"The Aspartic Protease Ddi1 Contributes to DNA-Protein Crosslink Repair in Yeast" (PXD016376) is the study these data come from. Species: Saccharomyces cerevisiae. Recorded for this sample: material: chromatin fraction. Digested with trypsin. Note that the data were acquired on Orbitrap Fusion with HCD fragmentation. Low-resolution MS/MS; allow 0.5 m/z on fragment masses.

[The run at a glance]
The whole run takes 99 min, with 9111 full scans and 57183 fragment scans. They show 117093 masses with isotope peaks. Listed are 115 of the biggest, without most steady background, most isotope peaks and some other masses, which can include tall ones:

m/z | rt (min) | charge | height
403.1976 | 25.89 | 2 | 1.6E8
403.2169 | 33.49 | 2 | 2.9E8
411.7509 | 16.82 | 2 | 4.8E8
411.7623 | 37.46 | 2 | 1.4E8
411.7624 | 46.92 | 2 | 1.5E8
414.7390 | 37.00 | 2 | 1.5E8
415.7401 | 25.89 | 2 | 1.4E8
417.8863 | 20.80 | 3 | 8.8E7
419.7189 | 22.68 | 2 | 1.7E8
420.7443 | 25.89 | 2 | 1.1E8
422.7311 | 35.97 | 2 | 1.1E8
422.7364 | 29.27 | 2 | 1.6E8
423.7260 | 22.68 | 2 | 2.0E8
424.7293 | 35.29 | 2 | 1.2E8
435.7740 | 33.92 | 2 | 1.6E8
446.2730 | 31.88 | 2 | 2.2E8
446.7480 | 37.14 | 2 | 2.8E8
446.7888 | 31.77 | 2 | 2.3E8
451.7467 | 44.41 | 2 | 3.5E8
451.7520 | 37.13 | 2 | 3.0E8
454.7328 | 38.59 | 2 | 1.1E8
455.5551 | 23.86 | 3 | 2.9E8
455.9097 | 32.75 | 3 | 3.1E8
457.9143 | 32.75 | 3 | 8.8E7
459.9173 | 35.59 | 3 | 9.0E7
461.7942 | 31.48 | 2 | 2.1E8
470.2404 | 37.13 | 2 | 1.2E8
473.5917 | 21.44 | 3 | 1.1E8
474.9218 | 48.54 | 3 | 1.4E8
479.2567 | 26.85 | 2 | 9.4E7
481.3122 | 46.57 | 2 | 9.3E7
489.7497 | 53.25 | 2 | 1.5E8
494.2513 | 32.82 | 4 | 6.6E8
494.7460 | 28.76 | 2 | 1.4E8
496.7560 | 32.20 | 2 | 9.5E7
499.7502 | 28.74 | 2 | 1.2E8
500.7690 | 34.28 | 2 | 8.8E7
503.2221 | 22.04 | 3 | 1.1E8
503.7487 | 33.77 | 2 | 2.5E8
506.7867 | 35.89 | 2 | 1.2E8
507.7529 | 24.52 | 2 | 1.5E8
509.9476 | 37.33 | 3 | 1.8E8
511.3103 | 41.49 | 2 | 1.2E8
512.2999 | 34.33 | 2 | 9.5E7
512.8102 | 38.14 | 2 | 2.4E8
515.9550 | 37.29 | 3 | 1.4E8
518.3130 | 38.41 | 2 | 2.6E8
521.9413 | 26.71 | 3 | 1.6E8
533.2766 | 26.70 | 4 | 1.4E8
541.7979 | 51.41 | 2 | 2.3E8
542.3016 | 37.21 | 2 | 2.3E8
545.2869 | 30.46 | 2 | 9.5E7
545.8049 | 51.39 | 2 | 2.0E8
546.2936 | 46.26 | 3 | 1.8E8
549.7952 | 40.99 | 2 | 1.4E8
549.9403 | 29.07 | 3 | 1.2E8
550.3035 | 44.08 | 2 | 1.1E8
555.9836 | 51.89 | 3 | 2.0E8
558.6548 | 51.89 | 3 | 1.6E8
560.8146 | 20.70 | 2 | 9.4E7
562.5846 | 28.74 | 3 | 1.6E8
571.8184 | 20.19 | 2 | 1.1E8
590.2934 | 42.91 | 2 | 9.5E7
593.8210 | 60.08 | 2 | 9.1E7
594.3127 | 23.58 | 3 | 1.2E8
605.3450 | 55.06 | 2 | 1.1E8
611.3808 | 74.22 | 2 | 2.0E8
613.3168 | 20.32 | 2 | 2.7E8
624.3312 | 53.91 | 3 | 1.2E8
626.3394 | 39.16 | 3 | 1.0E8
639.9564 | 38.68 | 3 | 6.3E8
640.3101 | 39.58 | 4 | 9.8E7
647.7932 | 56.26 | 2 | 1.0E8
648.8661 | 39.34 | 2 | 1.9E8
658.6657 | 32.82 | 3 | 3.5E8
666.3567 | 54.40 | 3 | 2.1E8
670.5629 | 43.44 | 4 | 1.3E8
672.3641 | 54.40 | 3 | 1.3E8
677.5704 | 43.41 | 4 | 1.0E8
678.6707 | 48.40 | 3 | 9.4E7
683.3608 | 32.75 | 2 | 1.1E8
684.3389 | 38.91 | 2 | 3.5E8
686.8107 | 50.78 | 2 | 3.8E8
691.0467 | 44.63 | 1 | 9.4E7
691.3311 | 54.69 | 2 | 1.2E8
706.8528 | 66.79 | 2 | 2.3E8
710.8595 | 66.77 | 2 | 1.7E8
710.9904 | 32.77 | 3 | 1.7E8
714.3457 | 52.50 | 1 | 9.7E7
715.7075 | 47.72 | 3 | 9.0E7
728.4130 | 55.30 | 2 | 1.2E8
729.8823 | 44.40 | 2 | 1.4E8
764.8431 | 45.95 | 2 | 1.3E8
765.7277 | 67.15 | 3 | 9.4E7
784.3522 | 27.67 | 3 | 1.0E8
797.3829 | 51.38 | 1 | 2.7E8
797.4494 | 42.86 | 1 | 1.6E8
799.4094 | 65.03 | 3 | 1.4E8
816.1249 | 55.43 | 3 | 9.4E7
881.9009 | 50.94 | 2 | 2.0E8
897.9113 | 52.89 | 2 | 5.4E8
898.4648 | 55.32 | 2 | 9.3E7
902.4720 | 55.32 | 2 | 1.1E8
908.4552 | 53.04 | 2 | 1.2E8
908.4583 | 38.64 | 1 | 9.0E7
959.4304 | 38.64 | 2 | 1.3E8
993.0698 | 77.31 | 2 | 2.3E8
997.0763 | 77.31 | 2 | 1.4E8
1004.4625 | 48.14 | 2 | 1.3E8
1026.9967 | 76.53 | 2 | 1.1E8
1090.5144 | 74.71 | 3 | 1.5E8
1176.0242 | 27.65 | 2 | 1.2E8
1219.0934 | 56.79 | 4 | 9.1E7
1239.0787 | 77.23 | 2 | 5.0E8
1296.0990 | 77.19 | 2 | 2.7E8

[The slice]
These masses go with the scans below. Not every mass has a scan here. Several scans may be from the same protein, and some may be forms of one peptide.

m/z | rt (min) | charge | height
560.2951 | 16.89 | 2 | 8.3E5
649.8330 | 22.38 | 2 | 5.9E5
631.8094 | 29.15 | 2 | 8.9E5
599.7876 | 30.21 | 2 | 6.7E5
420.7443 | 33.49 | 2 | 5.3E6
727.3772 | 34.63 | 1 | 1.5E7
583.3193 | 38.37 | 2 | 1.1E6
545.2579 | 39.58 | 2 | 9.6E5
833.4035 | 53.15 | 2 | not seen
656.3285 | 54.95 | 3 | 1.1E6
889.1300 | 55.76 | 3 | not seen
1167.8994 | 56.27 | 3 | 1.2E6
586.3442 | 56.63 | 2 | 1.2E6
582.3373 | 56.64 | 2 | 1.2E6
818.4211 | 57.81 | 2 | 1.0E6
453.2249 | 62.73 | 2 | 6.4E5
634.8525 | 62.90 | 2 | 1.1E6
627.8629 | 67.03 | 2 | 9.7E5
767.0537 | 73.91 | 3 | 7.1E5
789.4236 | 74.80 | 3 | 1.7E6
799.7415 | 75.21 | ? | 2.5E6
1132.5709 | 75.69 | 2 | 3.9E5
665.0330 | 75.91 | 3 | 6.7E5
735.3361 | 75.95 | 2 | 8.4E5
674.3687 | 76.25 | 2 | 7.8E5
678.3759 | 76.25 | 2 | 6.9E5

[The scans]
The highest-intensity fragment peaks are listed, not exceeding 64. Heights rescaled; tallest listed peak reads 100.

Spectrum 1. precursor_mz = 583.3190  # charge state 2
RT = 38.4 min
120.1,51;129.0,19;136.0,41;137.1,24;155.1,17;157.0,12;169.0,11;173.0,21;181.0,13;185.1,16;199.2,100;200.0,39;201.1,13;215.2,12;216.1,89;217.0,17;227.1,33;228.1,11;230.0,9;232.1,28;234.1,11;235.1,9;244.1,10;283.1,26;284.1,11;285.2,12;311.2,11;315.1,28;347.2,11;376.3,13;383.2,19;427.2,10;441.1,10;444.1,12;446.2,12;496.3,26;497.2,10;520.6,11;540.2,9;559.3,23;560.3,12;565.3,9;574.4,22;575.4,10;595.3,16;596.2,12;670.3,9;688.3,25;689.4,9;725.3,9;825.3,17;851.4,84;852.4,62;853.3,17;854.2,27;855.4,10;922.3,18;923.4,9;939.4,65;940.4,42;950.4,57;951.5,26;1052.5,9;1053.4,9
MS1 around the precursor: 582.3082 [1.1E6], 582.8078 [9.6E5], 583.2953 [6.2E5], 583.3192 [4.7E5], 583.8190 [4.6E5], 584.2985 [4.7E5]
Marked peaks: y1 155.1, a2 199.2, b2 227.1, y3 383.2, y4 496.3, y4 iso1 497.2, precursor-H2O++ 574.4, y5 595.3, b6 670.3, y7 825.3, y8 939.4, y8 iso1 940.4, y9 1052.5
Proposed peptide: LLNDDVLNNK(+8.01)
ID confidence: 99%
Source protein: Midasin (MDN1, Q12019)

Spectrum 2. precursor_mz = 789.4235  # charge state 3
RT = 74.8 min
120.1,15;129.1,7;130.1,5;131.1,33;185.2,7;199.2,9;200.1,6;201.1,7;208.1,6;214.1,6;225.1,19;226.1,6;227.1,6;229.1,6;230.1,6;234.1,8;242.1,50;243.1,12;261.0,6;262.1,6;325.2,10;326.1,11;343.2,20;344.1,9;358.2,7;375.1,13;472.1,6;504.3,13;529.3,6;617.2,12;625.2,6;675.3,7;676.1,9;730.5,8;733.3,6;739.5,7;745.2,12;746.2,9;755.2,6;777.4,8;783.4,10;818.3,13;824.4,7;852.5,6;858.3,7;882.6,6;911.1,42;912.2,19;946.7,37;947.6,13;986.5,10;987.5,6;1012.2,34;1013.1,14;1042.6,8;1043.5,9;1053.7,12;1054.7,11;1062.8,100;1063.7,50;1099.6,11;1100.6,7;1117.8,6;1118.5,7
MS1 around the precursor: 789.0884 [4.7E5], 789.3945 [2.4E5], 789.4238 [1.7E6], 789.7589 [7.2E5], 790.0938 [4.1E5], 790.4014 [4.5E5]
Marked peaks: y1-H2O 129.1, y2++ 131.1, a2 214.1, b2-NH3 225.1, b2 242.1, y2 261.0, b3-H2O 325.2, b3-NH3 326.1, b3 343.2, y3-NH3 358.2, y3 375.1, y4 504.3, y5 617.2, y6 730.5, precursor-H2O+++ 783.4, b8 818.3, y7 858.3, y15++ 882.6, y16++ 911.1, y17++ 946.7, y8 986.5, y8 iso1 987.5, y18++ 1012.2, y19++ 1062.8, y9 1099.6, y9 iso1 1100.6
Proposed peptide: LQTMAGESVVHLIQQLLENNK isolated at M+1
ID confidence: 99%
Source protein: TATA-binding protein-associated factor MOT1 (MOT1, P32333)

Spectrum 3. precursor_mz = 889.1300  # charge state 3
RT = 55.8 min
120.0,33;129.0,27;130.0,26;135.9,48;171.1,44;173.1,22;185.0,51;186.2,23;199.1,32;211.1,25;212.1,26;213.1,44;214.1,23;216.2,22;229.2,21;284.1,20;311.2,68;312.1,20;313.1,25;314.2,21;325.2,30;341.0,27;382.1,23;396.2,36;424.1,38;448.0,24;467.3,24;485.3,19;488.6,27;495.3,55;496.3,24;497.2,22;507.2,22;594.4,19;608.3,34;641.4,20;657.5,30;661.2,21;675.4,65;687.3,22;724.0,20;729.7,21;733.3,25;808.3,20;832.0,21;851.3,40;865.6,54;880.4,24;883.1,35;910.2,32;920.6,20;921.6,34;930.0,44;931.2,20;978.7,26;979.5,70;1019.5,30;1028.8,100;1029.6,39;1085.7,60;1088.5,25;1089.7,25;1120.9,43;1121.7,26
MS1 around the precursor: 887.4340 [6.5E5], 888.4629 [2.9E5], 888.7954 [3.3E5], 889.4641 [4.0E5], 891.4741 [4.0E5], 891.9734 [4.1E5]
Marked peaks: imm F 120.0, b2 211.1, b3 325.2, b4 424.1, y4 448.0, b5 495.3, b5 iso1 496.3, b6 608.3, y13++ 657.5, y21+++ 724.0, y7 733.3, y17++ 865.6, y8 880.4, y18-H2O++ 920.6, y20++ 1028.8, y10 1088.5, y22++ 1120.9
Proposed peptide: LPNVAIVVQGETEAGPHAFGVETAEK isolated at M+2
ID confidence: 75%
Next best: LPNVAIVVQ(+0.98)GETEAGPHAFGVETAEK isolated at M+1, probability 25%
Deamidation and a 13C precursor both add about 1 Da.
Source protein: TATA-binding protein-associated factor MOT1 (MOT1, P32333)

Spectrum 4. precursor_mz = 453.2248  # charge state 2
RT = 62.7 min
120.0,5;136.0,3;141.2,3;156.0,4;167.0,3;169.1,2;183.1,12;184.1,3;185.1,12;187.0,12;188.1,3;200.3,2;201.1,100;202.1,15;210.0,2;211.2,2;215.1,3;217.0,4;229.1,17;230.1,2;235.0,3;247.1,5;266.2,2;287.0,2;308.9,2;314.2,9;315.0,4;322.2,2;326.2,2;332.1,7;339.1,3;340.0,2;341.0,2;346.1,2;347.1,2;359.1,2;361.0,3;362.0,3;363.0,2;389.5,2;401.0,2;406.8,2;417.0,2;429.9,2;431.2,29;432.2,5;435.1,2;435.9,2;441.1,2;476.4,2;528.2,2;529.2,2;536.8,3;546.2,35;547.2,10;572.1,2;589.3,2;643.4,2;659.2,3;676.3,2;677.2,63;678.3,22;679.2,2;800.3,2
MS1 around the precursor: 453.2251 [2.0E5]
Marked peaks: imm F 120.0, y1-H2O 167.0, y1 185.1, a2 201.1, b2-H2O 211.2, b2 229.1, y2-H2O 314.2, y5++ 339.1, y3 431.2, y3 iso1 432.2, y4 546.2, y4 iso1 547.2, y5-H2O 659.2, y5 677.2, y5 iso1 678.3
Proposed peptide: DLMDVFR(+10.01)
ID confidence: 99%
Source protein: Midasin (MDN1, Q12019)

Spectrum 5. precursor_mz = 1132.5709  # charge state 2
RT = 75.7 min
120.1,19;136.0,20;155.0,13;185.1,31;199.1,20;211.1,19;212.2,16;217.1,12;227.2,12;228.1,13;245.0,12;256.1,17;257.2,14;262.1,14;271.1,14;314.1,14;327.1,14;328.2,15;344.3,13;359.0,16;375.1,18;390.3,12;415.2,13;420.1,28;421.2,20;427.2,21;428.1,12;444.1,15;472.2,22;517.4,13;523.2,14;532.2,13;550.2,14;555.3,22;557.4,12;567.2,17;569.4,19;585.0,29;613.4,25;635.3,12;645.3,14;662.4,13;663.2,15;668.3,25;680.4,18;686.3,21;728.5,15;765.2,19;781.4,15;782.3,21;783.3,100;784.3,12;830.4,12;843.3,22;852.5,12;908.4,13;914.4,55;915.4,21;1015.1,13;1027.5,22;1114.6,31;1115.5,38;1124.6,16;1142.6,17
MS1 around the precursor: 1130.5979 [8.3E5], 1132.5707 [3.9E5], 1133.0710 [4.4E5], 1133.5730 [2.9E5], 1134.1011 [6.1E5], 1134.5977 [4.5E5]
Marked peaks: imm F 120.1, y1 185.1, b3-NH3 256.1, y2 314.1, b4 420.1, y3 427.2, b5-NH3 550.2, b5 567.2, y5 613.4, b6-NH3 663.2, b6 680.4, y6 728.5, y7 843.3, b8 908.4, y8 914.4, y8 iso1 915.4, y9 1027.5, y10 1114.6
Proposed peptide: TGNFFLLDEISLADDSVLER(+10.01)
ID confidence: 99%
Source protein: Midasin (MDN1, Q12019)

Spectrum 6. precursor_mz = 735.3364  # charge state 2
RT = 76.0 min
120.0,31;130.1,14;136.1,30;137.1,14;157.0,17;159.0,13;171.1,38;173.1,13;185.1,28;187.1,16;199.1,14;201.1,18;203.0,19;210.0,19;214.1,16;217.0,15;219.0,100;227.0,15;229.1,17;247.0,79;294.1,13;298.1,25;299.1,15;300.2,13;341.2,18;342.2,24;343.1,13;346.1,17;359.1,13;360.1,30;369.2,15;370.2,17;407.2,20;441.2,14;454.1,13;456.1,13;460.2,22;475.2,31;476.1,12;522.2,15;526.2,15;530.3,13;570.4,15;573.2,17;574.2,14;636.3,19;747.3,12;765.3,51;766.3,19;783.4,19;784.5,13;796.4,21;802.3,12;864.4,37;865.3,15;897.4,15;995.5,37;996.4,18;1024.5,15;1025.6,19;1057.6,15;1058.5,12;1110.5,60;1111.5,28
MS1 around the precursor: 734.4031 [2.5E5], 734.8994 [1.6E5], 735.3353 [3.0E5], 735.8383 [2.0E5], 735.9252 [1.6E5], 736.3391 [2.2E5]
Marked peaks: imm F 120.0, y1-NH3 130.1, a2 219.0, b2-H2O 229.1, b2 247.0, y2 294.1, b3-H2O 342.2, b3 360.1, y3 407.2, b4 475.2, b4 iso1 476.1, y4 522.2, y5 636.3, y6-H2O 747.3, y6 765.3, y6 iso1 766.3, y7 864.4, y7 iso1 865.3, y8 995.5, y8 iso1 996.4, y9 1110.5, y9 iso1 1111.5
Proposed peptide: DMLDMVENDLFK
ID confidence: 99%
Source protein: TATA-binding protein-associated factor MOT1 (MOT1, P32333)

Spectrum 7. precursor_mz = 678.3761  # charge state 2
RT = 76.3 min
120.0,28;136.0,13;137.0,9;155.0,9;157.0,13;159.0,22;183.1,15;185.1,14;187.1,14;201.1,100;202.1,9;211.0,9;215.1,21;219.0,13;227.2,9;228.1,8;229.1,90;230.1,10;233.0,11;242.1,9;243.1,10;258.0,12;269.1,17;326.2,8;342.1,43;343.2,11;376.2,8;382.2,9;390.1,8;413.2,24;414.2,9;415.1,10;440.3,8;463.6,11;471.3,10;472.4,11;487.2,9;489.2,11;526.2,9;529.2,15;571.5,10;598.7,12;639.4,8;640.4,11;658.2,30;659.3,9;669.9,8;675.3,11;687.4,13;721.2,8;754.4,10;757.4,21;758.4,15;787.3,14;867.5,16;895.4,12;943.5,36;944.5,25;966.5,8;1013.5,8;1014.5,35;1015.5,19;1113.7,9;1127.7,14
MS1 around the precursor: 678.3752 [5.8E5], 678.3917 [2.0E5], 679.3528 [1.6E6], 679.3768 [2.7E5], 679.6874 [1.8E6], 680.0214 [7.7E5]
Marked peaks: imm F 120.0, y1 155.0, imm W 159.0, a2 201.1, b2-H2O 211.0, b2 229.1, y2 269.1, b3 342.1, y3 382.2, b4 413.2, b4 iso1 414.2, y7++ 472.4, y4 529.2, y5-H2O 640.4, y5 658.2, y5 iso1 659.3, y6 757.4, y7 943.5, y7 iso1 944.5, y8 1014.5, y8 iso1 1015.5, y9 1127.7
Proposed peptide: DILAWVEFINK(+8.01)
ID confidence: 99%
Source protein: Midasin (MDN1, Q12019)

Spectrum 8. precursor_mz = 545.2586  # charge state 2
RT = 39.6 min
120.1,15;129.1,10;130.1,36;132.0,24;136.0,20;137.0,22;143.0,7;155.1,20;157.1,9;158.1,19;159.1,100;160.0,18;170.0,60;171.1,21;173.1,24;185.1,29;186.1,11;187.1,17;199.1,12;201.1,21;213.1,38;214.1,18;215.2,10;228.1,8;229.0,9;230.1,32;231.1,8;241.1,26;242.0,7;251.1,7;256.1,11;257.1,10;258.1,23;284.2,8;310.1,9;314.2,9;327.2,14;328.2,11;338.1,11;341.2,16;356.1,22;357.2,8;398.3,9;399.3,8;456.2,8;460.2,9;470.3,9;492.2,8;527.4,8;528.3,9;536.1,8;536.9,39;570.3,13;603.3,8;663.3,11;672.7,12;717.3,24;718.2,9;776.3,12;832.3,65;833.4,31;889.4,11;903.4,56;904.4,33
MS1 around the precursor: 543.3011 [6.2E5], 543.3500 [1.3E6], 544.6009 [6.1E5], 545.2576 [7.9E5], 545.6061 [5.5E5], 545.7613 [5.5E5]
Marked peaks: imm F 120.1, y1-H2O 137.0, y1 155.1, a2 230.1, b2 258.1, y3 341.2, y4 456.2, a4 492.2, precursor-H2O++ 536.1, y5 570.3, y6 717.3, y6 iso1 718.2, y7 832.3, y7 iso1 833.4, y8 903.4, y8 iso1 904.4
Proposed peptide: WADFNDSVK(+8.01)
ID confidence: 99%
Source protein: Midasin (MDN1, Q12019)

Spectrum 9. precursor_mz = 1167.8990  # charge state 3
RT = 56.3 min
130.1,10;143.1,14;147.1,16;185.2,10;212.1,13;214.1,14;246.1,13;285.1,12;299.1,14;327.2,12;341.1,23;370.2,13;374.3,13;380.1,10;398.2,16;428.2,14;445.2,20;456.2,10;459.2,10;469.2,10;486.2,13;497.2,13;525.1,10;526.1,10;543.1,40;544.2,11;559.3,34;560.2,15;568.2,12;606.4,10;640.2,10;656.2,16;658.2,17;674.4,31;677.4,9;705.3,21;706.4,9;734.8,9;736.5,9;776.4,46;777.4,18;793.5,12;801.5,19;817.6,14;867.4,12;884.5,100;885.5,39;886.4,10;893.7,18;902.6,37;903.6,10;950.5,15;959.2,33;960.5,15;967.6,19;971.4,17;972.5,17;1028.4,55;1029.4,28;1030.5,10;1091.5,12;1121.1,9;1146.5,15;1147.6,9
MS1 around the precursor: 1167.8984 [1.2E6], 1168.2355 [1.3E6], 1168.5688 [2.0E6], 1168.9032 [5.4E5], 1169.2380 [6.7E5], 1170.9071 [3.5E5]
Marked peaks: a2 143.1, y1 147.1, y2 246.1, b4 285.1, a5 370.2, y3 374.3, b5 398.2, y4 445.2, y9++ 486.2, b6 497.2, y5 559.3, y5 iso1 560.2, y6 674.4, a8 677.4, b8 705.3, b8 iso1 706.4, b9 776.4, b9 iso1 777.4, y16++ 793.5, b16++ 801.5, y8-NH3 867.4, y8 884.5, y8 iso1 885.5, b18++ 902.6, b19++ 959.2, b11 960.5, y9 971.4, y10 1028.4, y10 iso1 1029.4, y22++ 1121.1, b12 1146.5, b12 iso1 1147.6
Proposed peptide: AVGGIVAHAPSWDPNESDLVGGTNEGSPLDNAQVK
ID confidence: 99%
Source protein: TATA-binding protein-associated factor MOT1 (MOT1, P32333)

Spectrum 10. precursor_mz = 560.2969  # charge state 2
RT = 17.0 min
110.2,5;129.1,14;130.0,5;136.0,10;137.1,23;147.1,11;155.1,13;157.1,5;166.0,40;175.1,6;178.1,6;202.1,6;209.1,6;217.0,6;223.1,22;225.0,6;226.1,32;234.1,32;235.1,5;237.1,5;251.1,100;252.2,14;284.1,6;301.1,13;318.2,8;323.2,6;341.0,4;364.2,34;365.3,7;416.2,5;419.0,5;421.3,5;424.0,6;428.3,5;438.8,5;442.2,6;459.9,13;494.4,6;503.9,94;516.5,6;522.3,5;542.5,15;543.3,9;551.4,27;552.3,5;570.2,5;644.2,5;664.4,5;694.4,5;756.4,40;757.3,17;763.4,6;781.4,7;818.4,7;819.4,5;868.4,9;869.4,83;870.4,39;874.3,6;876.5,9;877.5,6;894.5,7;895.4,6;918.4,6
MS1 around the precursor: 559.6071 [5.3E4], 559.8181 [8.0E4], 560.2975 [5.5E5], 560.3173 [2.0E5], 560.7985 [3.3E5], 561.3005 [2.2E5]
Marked peaks: y1-H2O 137.1, y1 155.1, y2-NH3 209.1, a2 223.1, y2 226.1, b2 251.1, y3-H2O 323.2, b3 364.2, b3 iso1 365.3, b4 421.3, y4 442.2, y9++ 503.9, precursor-H2O++ 551.4, y5 570.2, y7 756.4, y7 iso1 757.3, y8 869.4, y8 iso1 870.4, b8-H2O 876.5, b8 894.5
Proposed peptide: IHLGEQTDAK(+8.01)
ID confidence: 99%
Source protein: Midasin (MDN1, Q12019)

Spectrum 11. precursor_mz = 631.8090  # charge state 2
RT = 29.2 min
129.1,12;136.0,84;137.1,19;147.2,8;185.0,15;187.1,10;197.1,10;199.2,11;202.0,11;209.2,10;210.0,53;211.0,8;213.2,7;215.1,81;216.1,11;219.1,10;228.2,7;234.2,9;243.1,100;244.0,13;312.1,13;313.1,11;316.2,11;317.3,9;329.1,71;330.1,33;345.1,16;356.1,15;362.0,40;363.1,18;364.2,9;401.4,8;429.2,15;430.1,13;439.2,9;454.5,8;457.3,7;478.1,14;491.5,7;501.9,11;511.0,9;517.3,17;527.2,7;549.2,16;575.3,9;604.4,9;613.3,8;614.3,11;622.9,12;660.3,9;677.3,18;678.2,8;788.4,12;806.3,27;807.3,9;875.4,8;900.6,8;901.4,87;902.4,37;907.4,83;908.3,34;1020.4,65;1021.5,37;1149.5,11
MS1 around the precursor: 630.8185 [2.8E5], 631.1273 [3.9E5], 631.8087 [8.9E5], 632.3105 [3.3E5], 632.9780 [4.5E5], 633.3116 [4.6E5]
Marked peaks: y1-H2O 129.1, y1 147.2, a2 215.1, y2 234.2, b2 243.1, y3-H2O 345.1, b3 356.1, y3 363.1, a4 429.2, b4-H2O 439.2, b4 457.3, y4 478.1, y9++ 511.0, y5 549.2, y10++ 575.3, precursor-H2O++ 622.9, y6 677.3, y6 iso1 678.2, y7 806.3, y7 iso1 807.3, y8 907.4, y8 iso1 908.3, y9 1020.4, y9 iso1 1021.5, y10 1149.5
Proposed peptide: LEITEQADESK
ID confidence: 99%
Source protein: TATA-binding protein-associated factor MOT1 (MOT1, P32333)

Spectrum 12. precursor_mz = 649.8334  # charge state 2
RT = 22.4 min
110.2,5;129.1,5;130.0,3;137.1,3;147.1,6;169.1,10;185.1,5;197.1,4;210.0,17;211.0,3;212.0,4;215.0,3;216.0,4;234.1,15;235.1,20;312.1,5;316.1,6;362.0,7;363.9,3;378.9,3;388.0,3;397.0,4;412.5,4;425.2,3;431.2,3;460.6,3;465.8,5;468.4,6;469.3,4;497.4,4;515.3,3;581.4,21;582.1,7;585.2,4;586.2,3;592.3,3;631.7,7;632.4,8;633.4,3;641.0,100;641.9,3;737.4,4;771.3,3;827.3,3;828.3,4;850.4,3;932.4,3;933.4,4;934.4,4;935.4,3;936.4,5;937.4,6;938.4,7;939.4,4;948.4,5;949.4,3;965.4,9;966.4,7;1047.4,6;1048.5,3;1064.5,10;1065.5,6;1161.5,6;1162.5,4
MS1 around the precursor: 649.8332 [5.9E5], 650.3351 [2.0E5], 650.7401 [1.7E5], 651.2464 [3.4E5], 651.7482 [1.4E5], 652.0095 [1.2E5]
Marked peaks: y1-H2O 129.1, y1 147.1, y2-H2O 216.0, y2 234.1, b2 235.1, b4-H2O 431.2, y11++ 581.4, precursor-H2O++ 641.0, y7 737.4, y8 850.4, a9 938.4, y9 965.4, b9 966.4, y10 1064.5, b10 1065.5, y11 1161.5, y11 iso1 1162.5
Proposed peptide: HPVDITESSVSK
ID confidence: 99%
Source protein: TATA-binding protein-associated factor MOT1 (MOT1, P32333)

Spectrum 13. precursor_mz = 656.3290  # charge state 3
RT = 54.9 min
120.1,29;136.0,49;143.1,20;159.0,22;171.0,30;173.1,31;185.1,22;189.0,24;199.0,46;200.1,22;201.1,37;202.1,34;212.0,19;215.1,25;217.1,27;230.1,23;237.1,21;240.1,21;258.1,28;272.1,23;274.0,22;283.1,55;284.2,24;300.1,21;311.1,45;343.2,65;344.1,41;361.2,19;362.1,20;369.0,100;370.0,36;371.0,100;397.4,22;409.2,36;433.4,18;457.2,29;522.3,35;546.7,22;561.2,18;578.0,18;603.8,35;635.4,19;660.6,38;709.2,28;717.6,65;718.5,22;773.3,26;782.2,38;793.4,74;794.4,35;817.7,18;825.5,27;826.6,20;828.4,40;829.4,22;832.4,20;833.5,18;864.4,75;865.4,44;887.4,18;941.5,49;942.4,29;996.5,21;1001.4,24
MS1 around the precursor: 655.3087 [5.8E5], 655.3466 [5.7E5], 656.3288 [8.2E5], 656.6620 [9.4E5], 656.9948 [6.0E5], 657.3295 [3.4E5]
Marked peaks: y1 185.1, a2 189.0, b2-H2O 199.0, b2 217.1, y2 272.1, b3-H2O 300.1, y6++ 369.0, y3 409.2, y4 522.3, y10++ 546.7, y11++ 603.8, y5 635.4, y12++ 660.6, y13++ 717.6, y14++ 782.2, y7 793.4, y7 iso1 794.4, y15++ 825.5, y8 864.4, y8 iso1 865.4
Proposed peptide: ESTSENLDNLAGTILHSR(+10.01)
ID confidence: 99%
Source protein: Midasin (MDN1, Q12019)

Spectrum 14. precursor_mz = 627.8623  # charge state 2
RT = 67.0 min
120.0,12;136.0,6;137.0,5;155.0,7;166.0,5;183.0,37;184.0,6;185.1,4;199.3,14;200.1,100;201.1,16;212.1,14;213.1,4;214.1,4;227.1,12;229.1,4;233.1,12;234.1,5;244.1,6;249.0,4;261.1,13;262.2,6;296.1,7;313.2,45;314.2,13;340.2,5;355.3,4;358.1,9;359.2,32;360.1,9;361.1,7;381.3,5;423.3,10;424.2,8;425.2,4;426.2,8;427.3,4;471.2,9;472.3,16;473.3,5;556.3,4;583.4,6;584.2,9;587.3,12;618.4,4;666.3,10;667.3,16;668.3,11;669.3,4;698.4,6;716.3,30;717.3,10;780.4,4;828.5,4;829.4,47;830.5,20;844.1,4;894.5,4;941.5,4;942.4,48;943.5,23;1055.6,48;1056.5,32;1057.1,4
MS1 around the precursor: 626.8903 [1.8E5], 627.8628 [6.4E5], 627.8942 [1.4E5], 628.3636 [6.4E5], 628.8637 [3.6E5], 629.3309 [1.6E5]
Marked peaks: imm F 120.0, y1 155.0, b2-NH3 183.0, b2 200.1, y2 212.1, b3-NH3 296.1, b3 313.2, y3 359.2, y3 iso1 360.1, b4 426.2, y4 472.3, y4 iso1 473.3, y5 587.3, y6-H2O 698.4, y6 716.3, y6 iso1 717.3, y7 829.4, y7 iso1 830.5, y8 942.4, y8 iso1 943.5, y9 1055.6, y9 iso1 1056.5
Proposed peptide: AQLLIEDIFGK(+8.01)
ID confidence: 99%
Source protein: Midasin (MDN1, Q12019)

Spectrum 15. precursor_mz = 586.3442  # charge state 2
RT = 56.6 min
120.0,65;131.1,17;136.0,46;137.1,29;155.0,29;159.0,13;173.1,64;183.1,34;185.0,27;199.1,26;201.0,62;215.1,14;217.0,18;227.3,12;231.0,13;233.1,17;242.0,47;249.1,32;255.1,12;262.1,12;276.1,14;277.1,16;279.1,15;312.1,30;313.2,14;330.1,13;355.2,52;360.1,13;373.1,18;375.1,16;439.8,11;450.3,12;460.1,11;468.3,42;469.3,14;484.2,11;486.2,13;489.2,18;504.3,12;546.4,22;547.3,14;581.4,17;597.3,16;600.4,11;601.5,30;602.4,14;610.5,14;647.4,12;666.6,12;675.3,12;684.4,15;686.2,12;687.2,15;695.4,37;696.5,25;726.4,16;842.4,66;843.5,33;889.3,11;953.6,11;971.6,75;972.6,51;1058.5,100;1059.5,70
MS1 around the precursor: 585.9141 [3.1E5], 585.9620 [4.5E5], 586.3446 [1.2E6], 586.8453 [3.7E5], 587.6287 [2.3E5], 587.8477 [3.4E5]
Marked peaks: imm F 120.0, y1 155.0, a2 173.1, b2-H2O 183.1, b2 201.0, y2 242.0, b3-H2O 312.1, b3 330.1, y3 355.2, y4-H2O 450.3, y4 468.3, y4 iso1 469.3, y8++ 486.2, y5 581.4, b6-H2O 686.2, b6-NH3 687.2, y6 695.4, y7 842.4, y7 iso1 843.5, y8 971.6, y8 iso1 972.6, y9 1058.5, y9 iso1 1059.5
Proposed peptide: LSEFNLLLSK(+8.01)
ID confidence: 99%
Source protein: Midasin (MDN1, Q12019)

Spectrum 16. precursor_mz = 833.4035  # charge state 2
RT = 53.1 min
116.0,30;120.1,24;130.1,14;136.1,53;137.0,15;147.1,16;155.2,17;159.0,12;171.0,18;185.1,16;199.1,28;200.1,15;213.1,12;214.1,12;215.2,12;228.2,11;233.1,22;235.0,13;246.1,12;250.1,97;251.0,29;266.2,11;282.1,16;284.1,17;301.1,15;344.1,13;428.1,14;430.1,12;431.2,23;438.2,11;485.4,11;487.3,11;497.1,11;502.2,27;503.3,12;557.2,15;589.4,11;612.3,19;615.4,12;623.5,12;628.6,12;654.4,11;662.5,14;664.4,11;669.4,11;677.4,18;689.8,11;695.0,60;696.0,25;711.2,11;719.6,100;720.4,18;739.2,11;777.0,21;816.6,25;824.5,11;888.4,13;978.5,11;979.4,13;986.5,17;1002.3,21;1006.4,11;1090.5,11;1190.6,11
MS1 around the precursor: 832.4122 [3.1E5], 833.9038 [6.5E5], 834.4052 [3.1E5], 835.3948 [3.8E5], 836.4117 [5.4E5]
Marked peaks: imm F 120.1, imm Y 136.1, y1 155.2, imm W 159.0, a2 250.1, y2 284.1, y3 431.2, y4 502.2, y4 iso1 503.3, y5 615.4, y12++ 695.0, precursor-H2O++ 824.5, y7 888.4, y8 1002.3, y10 1190.6
Proposed peptide: NYPTTSNSWLAFEK(+8.01)
ID confidence: 99%
Source protein: Midasin (MDN1, Q12019)

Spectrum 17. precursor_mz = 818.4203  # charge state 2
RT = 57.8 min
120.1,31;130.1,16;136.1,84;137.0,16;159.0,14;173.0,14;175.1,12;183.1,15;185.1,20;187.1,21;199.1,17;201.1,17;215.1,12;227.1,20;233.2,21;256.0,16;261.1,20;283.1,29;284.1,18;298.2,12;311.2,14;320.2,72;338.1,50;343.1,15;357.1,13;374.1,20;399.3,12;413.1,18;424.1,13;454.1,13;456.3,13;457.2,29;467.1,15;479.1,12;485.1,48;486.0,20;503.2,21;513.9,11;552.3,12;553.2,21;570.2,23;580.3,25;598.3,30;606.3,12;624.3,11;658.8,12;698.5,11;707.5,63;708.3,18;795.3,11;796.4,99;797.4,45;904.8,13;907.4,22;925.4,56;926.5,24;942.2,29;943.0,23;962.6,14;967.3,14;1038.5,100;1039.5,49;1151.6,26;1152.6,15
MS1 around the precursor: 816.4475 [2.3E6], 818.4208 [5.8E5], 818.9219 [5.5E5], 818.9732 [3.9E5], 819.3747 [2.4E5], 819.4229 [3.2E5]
Marked peaks: imm F 120.1, imm Y 136.1, b2 175.1, y2 256.0, b3-H2O 320.2, b3 338.1, y3 343.1, y4 456.3, a4 457.2, b4-H2O 467.1, b4 485.1, b4 iso1 486.0, y5-H2O 553.2, a5 570.2, b5-H2O 580.3, b5 598.3, y7 796.4, y7 iso1 797.4, y8 925.4, y8 iso1 926.5, y9 1038.5, y9 iso1 1039.5, y10 1151.6, y10 iso1 1152.6
Proposed peptide: SSYFIIEPQDLSTK(+8.01)
ID confidence: 99%
Source protein: Midasin (MDN1, Q12019)

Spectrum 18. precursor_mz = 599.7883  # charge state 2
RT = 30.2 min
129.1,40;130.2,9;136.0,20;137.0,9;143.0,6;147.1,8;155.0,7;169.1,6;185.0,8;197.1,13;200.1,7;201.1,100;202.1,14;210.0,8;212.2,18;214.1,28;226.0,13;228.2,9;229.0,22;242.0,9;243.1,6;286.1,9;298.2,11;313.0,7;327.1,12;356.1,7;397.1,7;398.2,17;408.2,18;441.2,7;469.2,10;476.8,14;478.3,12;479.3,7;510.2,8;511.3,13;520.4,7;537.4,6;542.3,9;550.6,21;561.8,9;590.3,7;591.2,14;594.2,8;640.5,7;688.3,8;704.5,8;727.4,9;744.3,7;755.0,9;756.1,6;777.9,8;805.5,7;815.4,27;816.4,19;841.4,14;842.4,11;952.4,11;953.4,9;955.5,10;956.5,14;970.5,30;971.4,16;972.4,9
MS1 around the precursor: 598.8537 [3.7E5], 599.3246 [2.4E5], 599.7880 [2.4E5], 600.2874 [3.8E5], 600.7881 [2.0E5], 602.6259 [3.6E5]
Marked peaks: y1 155.0, a2 201.1, y2 212.2, b2 229.0, y3 327.1, y4 398.2, y5 511.3, y10++ or b5-NH3 542.3, b6 688.3, y7 727.4, y8 841.4, y9-H2O 952.4, y9 970.5, y9 iso1 971.4
Proposed peptide: DIENSEIADGK(+8.01)
ID confidence: 99%
Source protein: TATA-binding protein-associated factor MOT1 (MOT1, P32333)

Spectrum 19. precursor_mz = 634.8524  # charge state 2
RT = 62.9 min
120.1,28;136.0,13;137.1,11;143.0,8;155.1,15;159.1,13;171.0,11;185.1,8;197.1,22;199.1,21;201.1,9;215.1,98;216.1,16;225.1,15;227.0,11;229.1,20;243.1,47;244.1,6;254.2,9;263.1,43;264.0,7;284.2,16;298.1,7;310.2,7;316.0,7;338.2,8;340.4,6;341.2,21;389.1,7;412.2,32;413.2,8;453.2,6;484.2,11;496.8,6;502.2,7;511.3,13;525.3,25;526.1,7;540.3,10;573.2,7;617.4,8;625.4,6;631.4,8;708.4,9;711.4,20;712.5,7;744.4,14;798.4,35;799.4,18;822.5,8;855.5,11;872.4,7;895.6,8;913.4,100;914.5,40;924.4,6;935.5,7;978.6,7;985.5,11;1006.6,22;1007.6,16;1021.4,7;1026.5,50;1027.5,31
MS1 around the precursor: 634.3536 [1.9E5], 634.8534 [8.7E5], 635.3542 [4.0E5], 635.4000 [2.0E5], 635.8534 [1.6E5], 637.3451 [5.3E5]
Marked peaks: y1 155.1, imm W 159.1, a2 215.1, b2-H2O 225.1, b2 243.1, y2 254.2, y5++ 263.1, b3-H2O 338.2, y3 341.2, y4 412.2, y4 iso1 413.2, b4-H2O 453.2, y5 525.3, y5 iso1 526.1, b5-H2O 540.3, y6 711.4, y6 iso1 712.5, b6 744.4, y7 798.4, y7 iso1 799.4, y8 913.4, y8 iso1 914.5, y9 1026.5, y9 iso1 1027.5
Proposed peptide: ELIDSWIASVK(+8.01)
ID confidence: 99%
Source protein: Midasin (MDN1, Q12019)

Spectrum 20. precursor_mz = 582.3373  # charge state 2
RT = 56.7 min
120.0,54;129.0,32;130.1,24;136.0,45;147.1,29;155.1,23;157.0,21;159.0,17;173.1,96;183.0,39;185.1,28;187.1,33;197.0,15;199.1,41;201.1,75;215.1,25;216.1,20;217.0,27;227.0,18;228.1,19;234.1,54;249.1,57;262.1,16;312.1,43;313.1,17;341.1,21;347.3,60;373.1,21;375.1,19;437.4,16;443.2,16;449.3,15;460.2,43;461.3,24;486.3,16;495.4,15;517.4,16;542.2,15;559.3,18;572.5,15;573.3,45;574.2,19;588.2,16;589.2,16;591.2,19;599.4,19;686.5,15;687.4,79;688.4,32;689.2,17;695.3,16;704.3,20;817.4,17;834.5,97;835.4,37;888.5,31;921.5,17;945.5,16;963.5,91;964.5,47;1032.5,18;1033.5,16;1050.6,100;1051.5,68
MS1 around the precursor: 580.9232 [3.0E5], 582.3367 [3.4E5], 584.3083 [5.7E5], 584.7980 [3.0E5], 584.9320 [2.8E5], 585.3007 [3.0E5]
Relative to scan 15, the neutral mass is about 8.01 Da lighter. Shared peaks include scan 15's b2. Shifted by that mass: scan 15's y1 to 147.1, y2 to 234.1, y3 to 347.3, y4 to 460.2, y6 to 687.4.
Marked peaks: imm F 120.0, y1-H2O 129.0, y1 147.1, a2 173.1, b2-H2O 183.0, b2 201.1, y2 234.1, b3-H2O 312.1, y3 347.3, y4 460.2, b5 591.2, y6 687.4, y6 iso1 688.4, b6 704.3, b7 817.4, y7 834.5, y7 iso1 835.4, y8-H2O 945.5, y8 963.5, y8 iso1 964.5, y9-H2O 1032.5, y9 1050.6, y9 iso1 1051.5
Proposed peptide: LSEFNLLLSK
ID confidence: 99%
Source protein: Midasin (MDN1, Q12019)

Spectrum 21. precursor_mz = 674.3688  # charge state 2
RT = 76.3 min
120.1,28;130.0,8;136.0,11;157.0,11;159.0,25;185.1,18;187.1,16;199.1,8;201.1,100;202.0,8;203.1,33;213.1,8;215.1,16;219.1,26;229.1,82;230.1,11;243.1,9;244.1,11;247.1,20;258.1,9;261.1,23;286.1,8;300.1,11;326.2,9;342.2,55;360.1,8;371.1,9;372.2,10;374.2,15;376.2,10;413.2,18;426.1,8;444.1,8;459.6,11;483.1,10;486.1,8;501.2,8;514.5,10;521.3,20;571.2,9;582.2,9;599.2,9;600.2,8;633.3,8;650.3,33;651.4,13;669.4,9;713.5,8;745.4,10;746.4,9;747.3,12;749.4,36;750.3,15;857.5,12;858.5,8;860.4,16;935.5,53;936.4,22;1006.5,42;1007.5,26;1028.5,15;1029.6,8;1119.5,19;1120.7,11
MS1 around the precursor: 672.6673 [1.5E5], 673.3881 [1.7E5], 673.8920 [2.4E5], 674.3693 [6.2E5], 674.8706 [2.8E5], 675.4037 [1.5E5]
Against scan 7, this peptide measures about 8.01 Da lighter. Recurring here: that scan's b2, b3 and b4. Shifted by that mass: scan 7's y2 to 261.1, y3 to 374.2, y4 to 521.3, y5 to 650.3, y6 to 749.4.
Marked peaks: imm F 120.1, y1-NH3 130.0, imm W 159.0, a2 201.1, b2 229.1, y2-H2O 243.1, y2-NH3 244.1, y2 261.1, b3 342.2, y3 374.2, b4 413.2, y4 521.3, b5 599.2, y5-NH3 633.3, y5 650.3, y5 iso1 651.4, y6 749.4, y6 iso1 750.3, y7 935.5, y7 iso1 936.4, y8 1006.5, y8 iso1 1007.5, y9 1119.5, y9 iso1 1120.7
Proposed peptide: DILAWVEFINK
ID confidence: 99%
Source protein: Midasin (MDN1, Q12019)

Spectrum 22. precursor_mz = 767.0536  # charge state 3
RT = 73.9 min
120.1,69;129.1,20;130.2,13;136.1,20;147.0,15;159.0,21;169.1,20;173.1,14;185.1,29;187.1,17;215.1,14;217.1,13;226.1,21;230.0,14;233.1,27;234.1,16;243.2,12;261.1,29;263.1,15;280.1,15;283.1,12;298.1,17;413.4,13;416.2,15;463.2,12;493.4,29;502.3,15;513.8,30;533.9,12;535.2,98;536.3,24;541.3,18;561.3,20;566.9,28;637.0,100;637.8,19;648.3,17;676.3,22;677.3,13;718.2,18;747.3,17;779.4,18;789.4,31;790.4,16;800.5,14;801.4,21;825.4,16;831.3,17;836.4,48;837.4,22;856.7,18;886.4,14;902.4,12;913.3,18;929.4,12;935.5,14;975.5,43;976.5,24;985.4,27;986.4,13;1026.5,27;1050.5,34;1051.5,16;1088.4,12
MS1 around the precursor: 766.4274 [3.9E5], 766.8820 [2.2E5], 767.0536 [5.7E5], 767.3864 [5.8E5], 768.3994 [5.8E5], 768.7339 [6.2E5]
Marked peaks: imm F 120.1, y1-H2O 129.1, imm Y 136.1, y1 147.0, b2 230.0, y4 535.2, y4 iso1 536.3, y5 648.3, b6 718.2, y6 779.4, b7 831.3, y7 836.4, y7 iso1 837.4, b8 902.4, y8 935.5, a9 975.5, b9-H2O 985.4, b9-H2O iso1 986.4, y9 1050.5, y9 iso1 1051.5
Proposed peptide: TQC(+57.02)QSLLATFVDVGMLPQYK
ID confidence: 99%
Source protein: TATA-binding protein-associated factor MOT1 (MOT1, P32333)

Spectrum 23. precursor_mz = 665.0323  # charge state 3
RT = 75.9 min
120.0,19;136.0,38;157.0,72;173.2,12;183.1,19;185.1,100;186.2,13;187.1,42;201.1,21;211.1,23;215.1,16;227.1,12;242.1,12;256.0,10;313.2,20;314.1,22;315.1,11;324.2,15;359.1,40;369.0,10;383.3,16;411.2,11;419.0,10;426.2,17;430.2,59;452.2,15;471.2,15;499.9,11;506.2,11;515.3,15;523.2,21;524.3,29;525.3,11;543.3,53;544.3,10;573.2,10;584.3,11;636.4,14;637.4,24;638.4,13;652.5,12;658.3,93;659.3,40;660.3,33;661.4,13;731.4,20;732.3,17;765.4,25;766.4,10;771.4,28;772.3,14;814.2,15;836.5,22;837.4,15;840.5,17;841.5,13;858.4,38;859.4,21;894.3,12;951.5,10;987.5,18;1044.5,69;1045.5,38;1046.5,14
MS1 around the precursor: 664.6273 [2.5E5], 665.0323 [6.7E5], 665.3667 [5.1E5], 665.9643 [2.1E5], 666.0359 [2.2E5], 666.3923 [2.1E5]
Marked peaks: a2 157.0, y1 or b2 185.1, b3 314.1, y3 359.1, b4 411.2, y4 430.2, y10++ 523.2, b5 524.3, y5 543.3, y5 iso1 544.3, b6 637.4, b6 iso1 638.4, y6 658.3, y6 iso1 659.3, b7 765.4, b7 iso1 766.4, y7 771.4, y7 iso1 772.3, b8 836.5, b8 iso1 837.4, y16++ 840.5, y8 858.4, y8 iso1 859.4, y9 987.5, y10 1044.5, y10 iso1 1045.5
Proposed peptide: ALEPIIQAIGESLDIASSR(+10.01)
ID confidence: 99%
Source protein: Midasin (MDN1, Q12019)

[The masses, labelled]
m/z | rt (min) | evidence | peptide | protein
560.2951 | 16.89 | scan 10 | IHLGEQTDAK(+8.01) | MDN1
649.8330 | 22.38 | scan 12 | HPVDITESSVSK | MOT1
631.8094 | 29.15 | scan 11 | LEITEQADESK | MOT1
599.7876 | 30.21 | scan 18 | DIENSEIADGK(+8.01) | MOT1
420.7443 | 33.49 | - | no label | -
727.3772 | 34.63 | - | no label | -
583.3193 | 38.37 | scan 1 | LLNDDVLNNK(+8.01) | MDN1
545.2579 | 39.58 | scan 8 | WADFNDSVK(+8.01) | MDN1
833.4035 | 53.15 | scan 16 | NYPTTSNSWLAFEK(+8.01) | MDN1
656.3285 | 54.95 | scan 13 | ESTSENLDNLAGTILHSR(+10.01) | MDN1
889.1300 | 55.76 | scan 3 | LPNVAIVVQGETEAGPHAFGVETAEK isolated at M+2 (uncertain) | MOT1
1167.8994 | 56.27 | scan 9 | AVGGIVAHAPSWDPNESDLVGGTNEGSPLDNAQVK | MOT1
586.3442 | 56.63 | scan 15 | LSEFNLLLSK(+8.01) | MDN1
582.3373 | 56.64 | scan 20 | LSEFNLLLSK | MDN1
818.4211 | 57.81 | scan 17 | SSYFIIEPQDLSTK(+8.01) | MDN1
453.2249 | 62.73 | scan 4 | DLMDVFR(+10.01) | MDN1
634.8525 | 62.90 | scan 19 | ELIDSWIASVK(+8.01) | MDN1
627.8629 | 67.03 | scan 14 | AQLLIEDIFGK(+8.01) | MDN1
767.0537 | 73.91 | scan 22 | TQC(+57.02)QSLLATFVDVGMLPQYK | MOT1
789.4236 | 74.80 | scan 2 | LQTMAGESVVHLIQQLLENNK isolated at M+1 | MOT1
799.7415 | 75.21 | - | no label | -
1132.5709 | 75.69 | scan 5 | TGNFFLLDEISLADDSVLER(+10.01) | MDN1
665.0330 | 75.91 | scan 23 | ALEPIIQAIGESLDIASSR(+10.01) | MDN1
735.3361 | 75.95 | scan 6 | DMLDMVENDLFK | MOT1
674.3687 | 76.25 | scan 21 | DILAWVEFINK | MDN1
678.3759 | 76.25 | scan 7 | DILAWVEFINK(+8.01) | MDN1

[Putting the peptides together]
- Scans 1, 4, 5, 7, 8, 10, 13, 14, 15, 16, 17, 19, 20, 21 and 23: 13 peptides of Midasin (MDN1, Q12019). These scans cover residues 39-56, 250-263, 341-350, 565-583, 786-794, 1485-1504, 1616-1626, 1981-1991, 2574-2584, 2623-2636 and 2661-2687 of its 4910 residues.
- Scans 2, 3, 6, 9, 11, 12, 18 and 22: 8 peptides of TATA-binding protein-associated factor MOT1 (MOT1, P32333). These scans cover residues 67-101, 218-229, 257-267, 819-864, 951-971, 1550-1560 and 1657-1668 of its 1867 residues.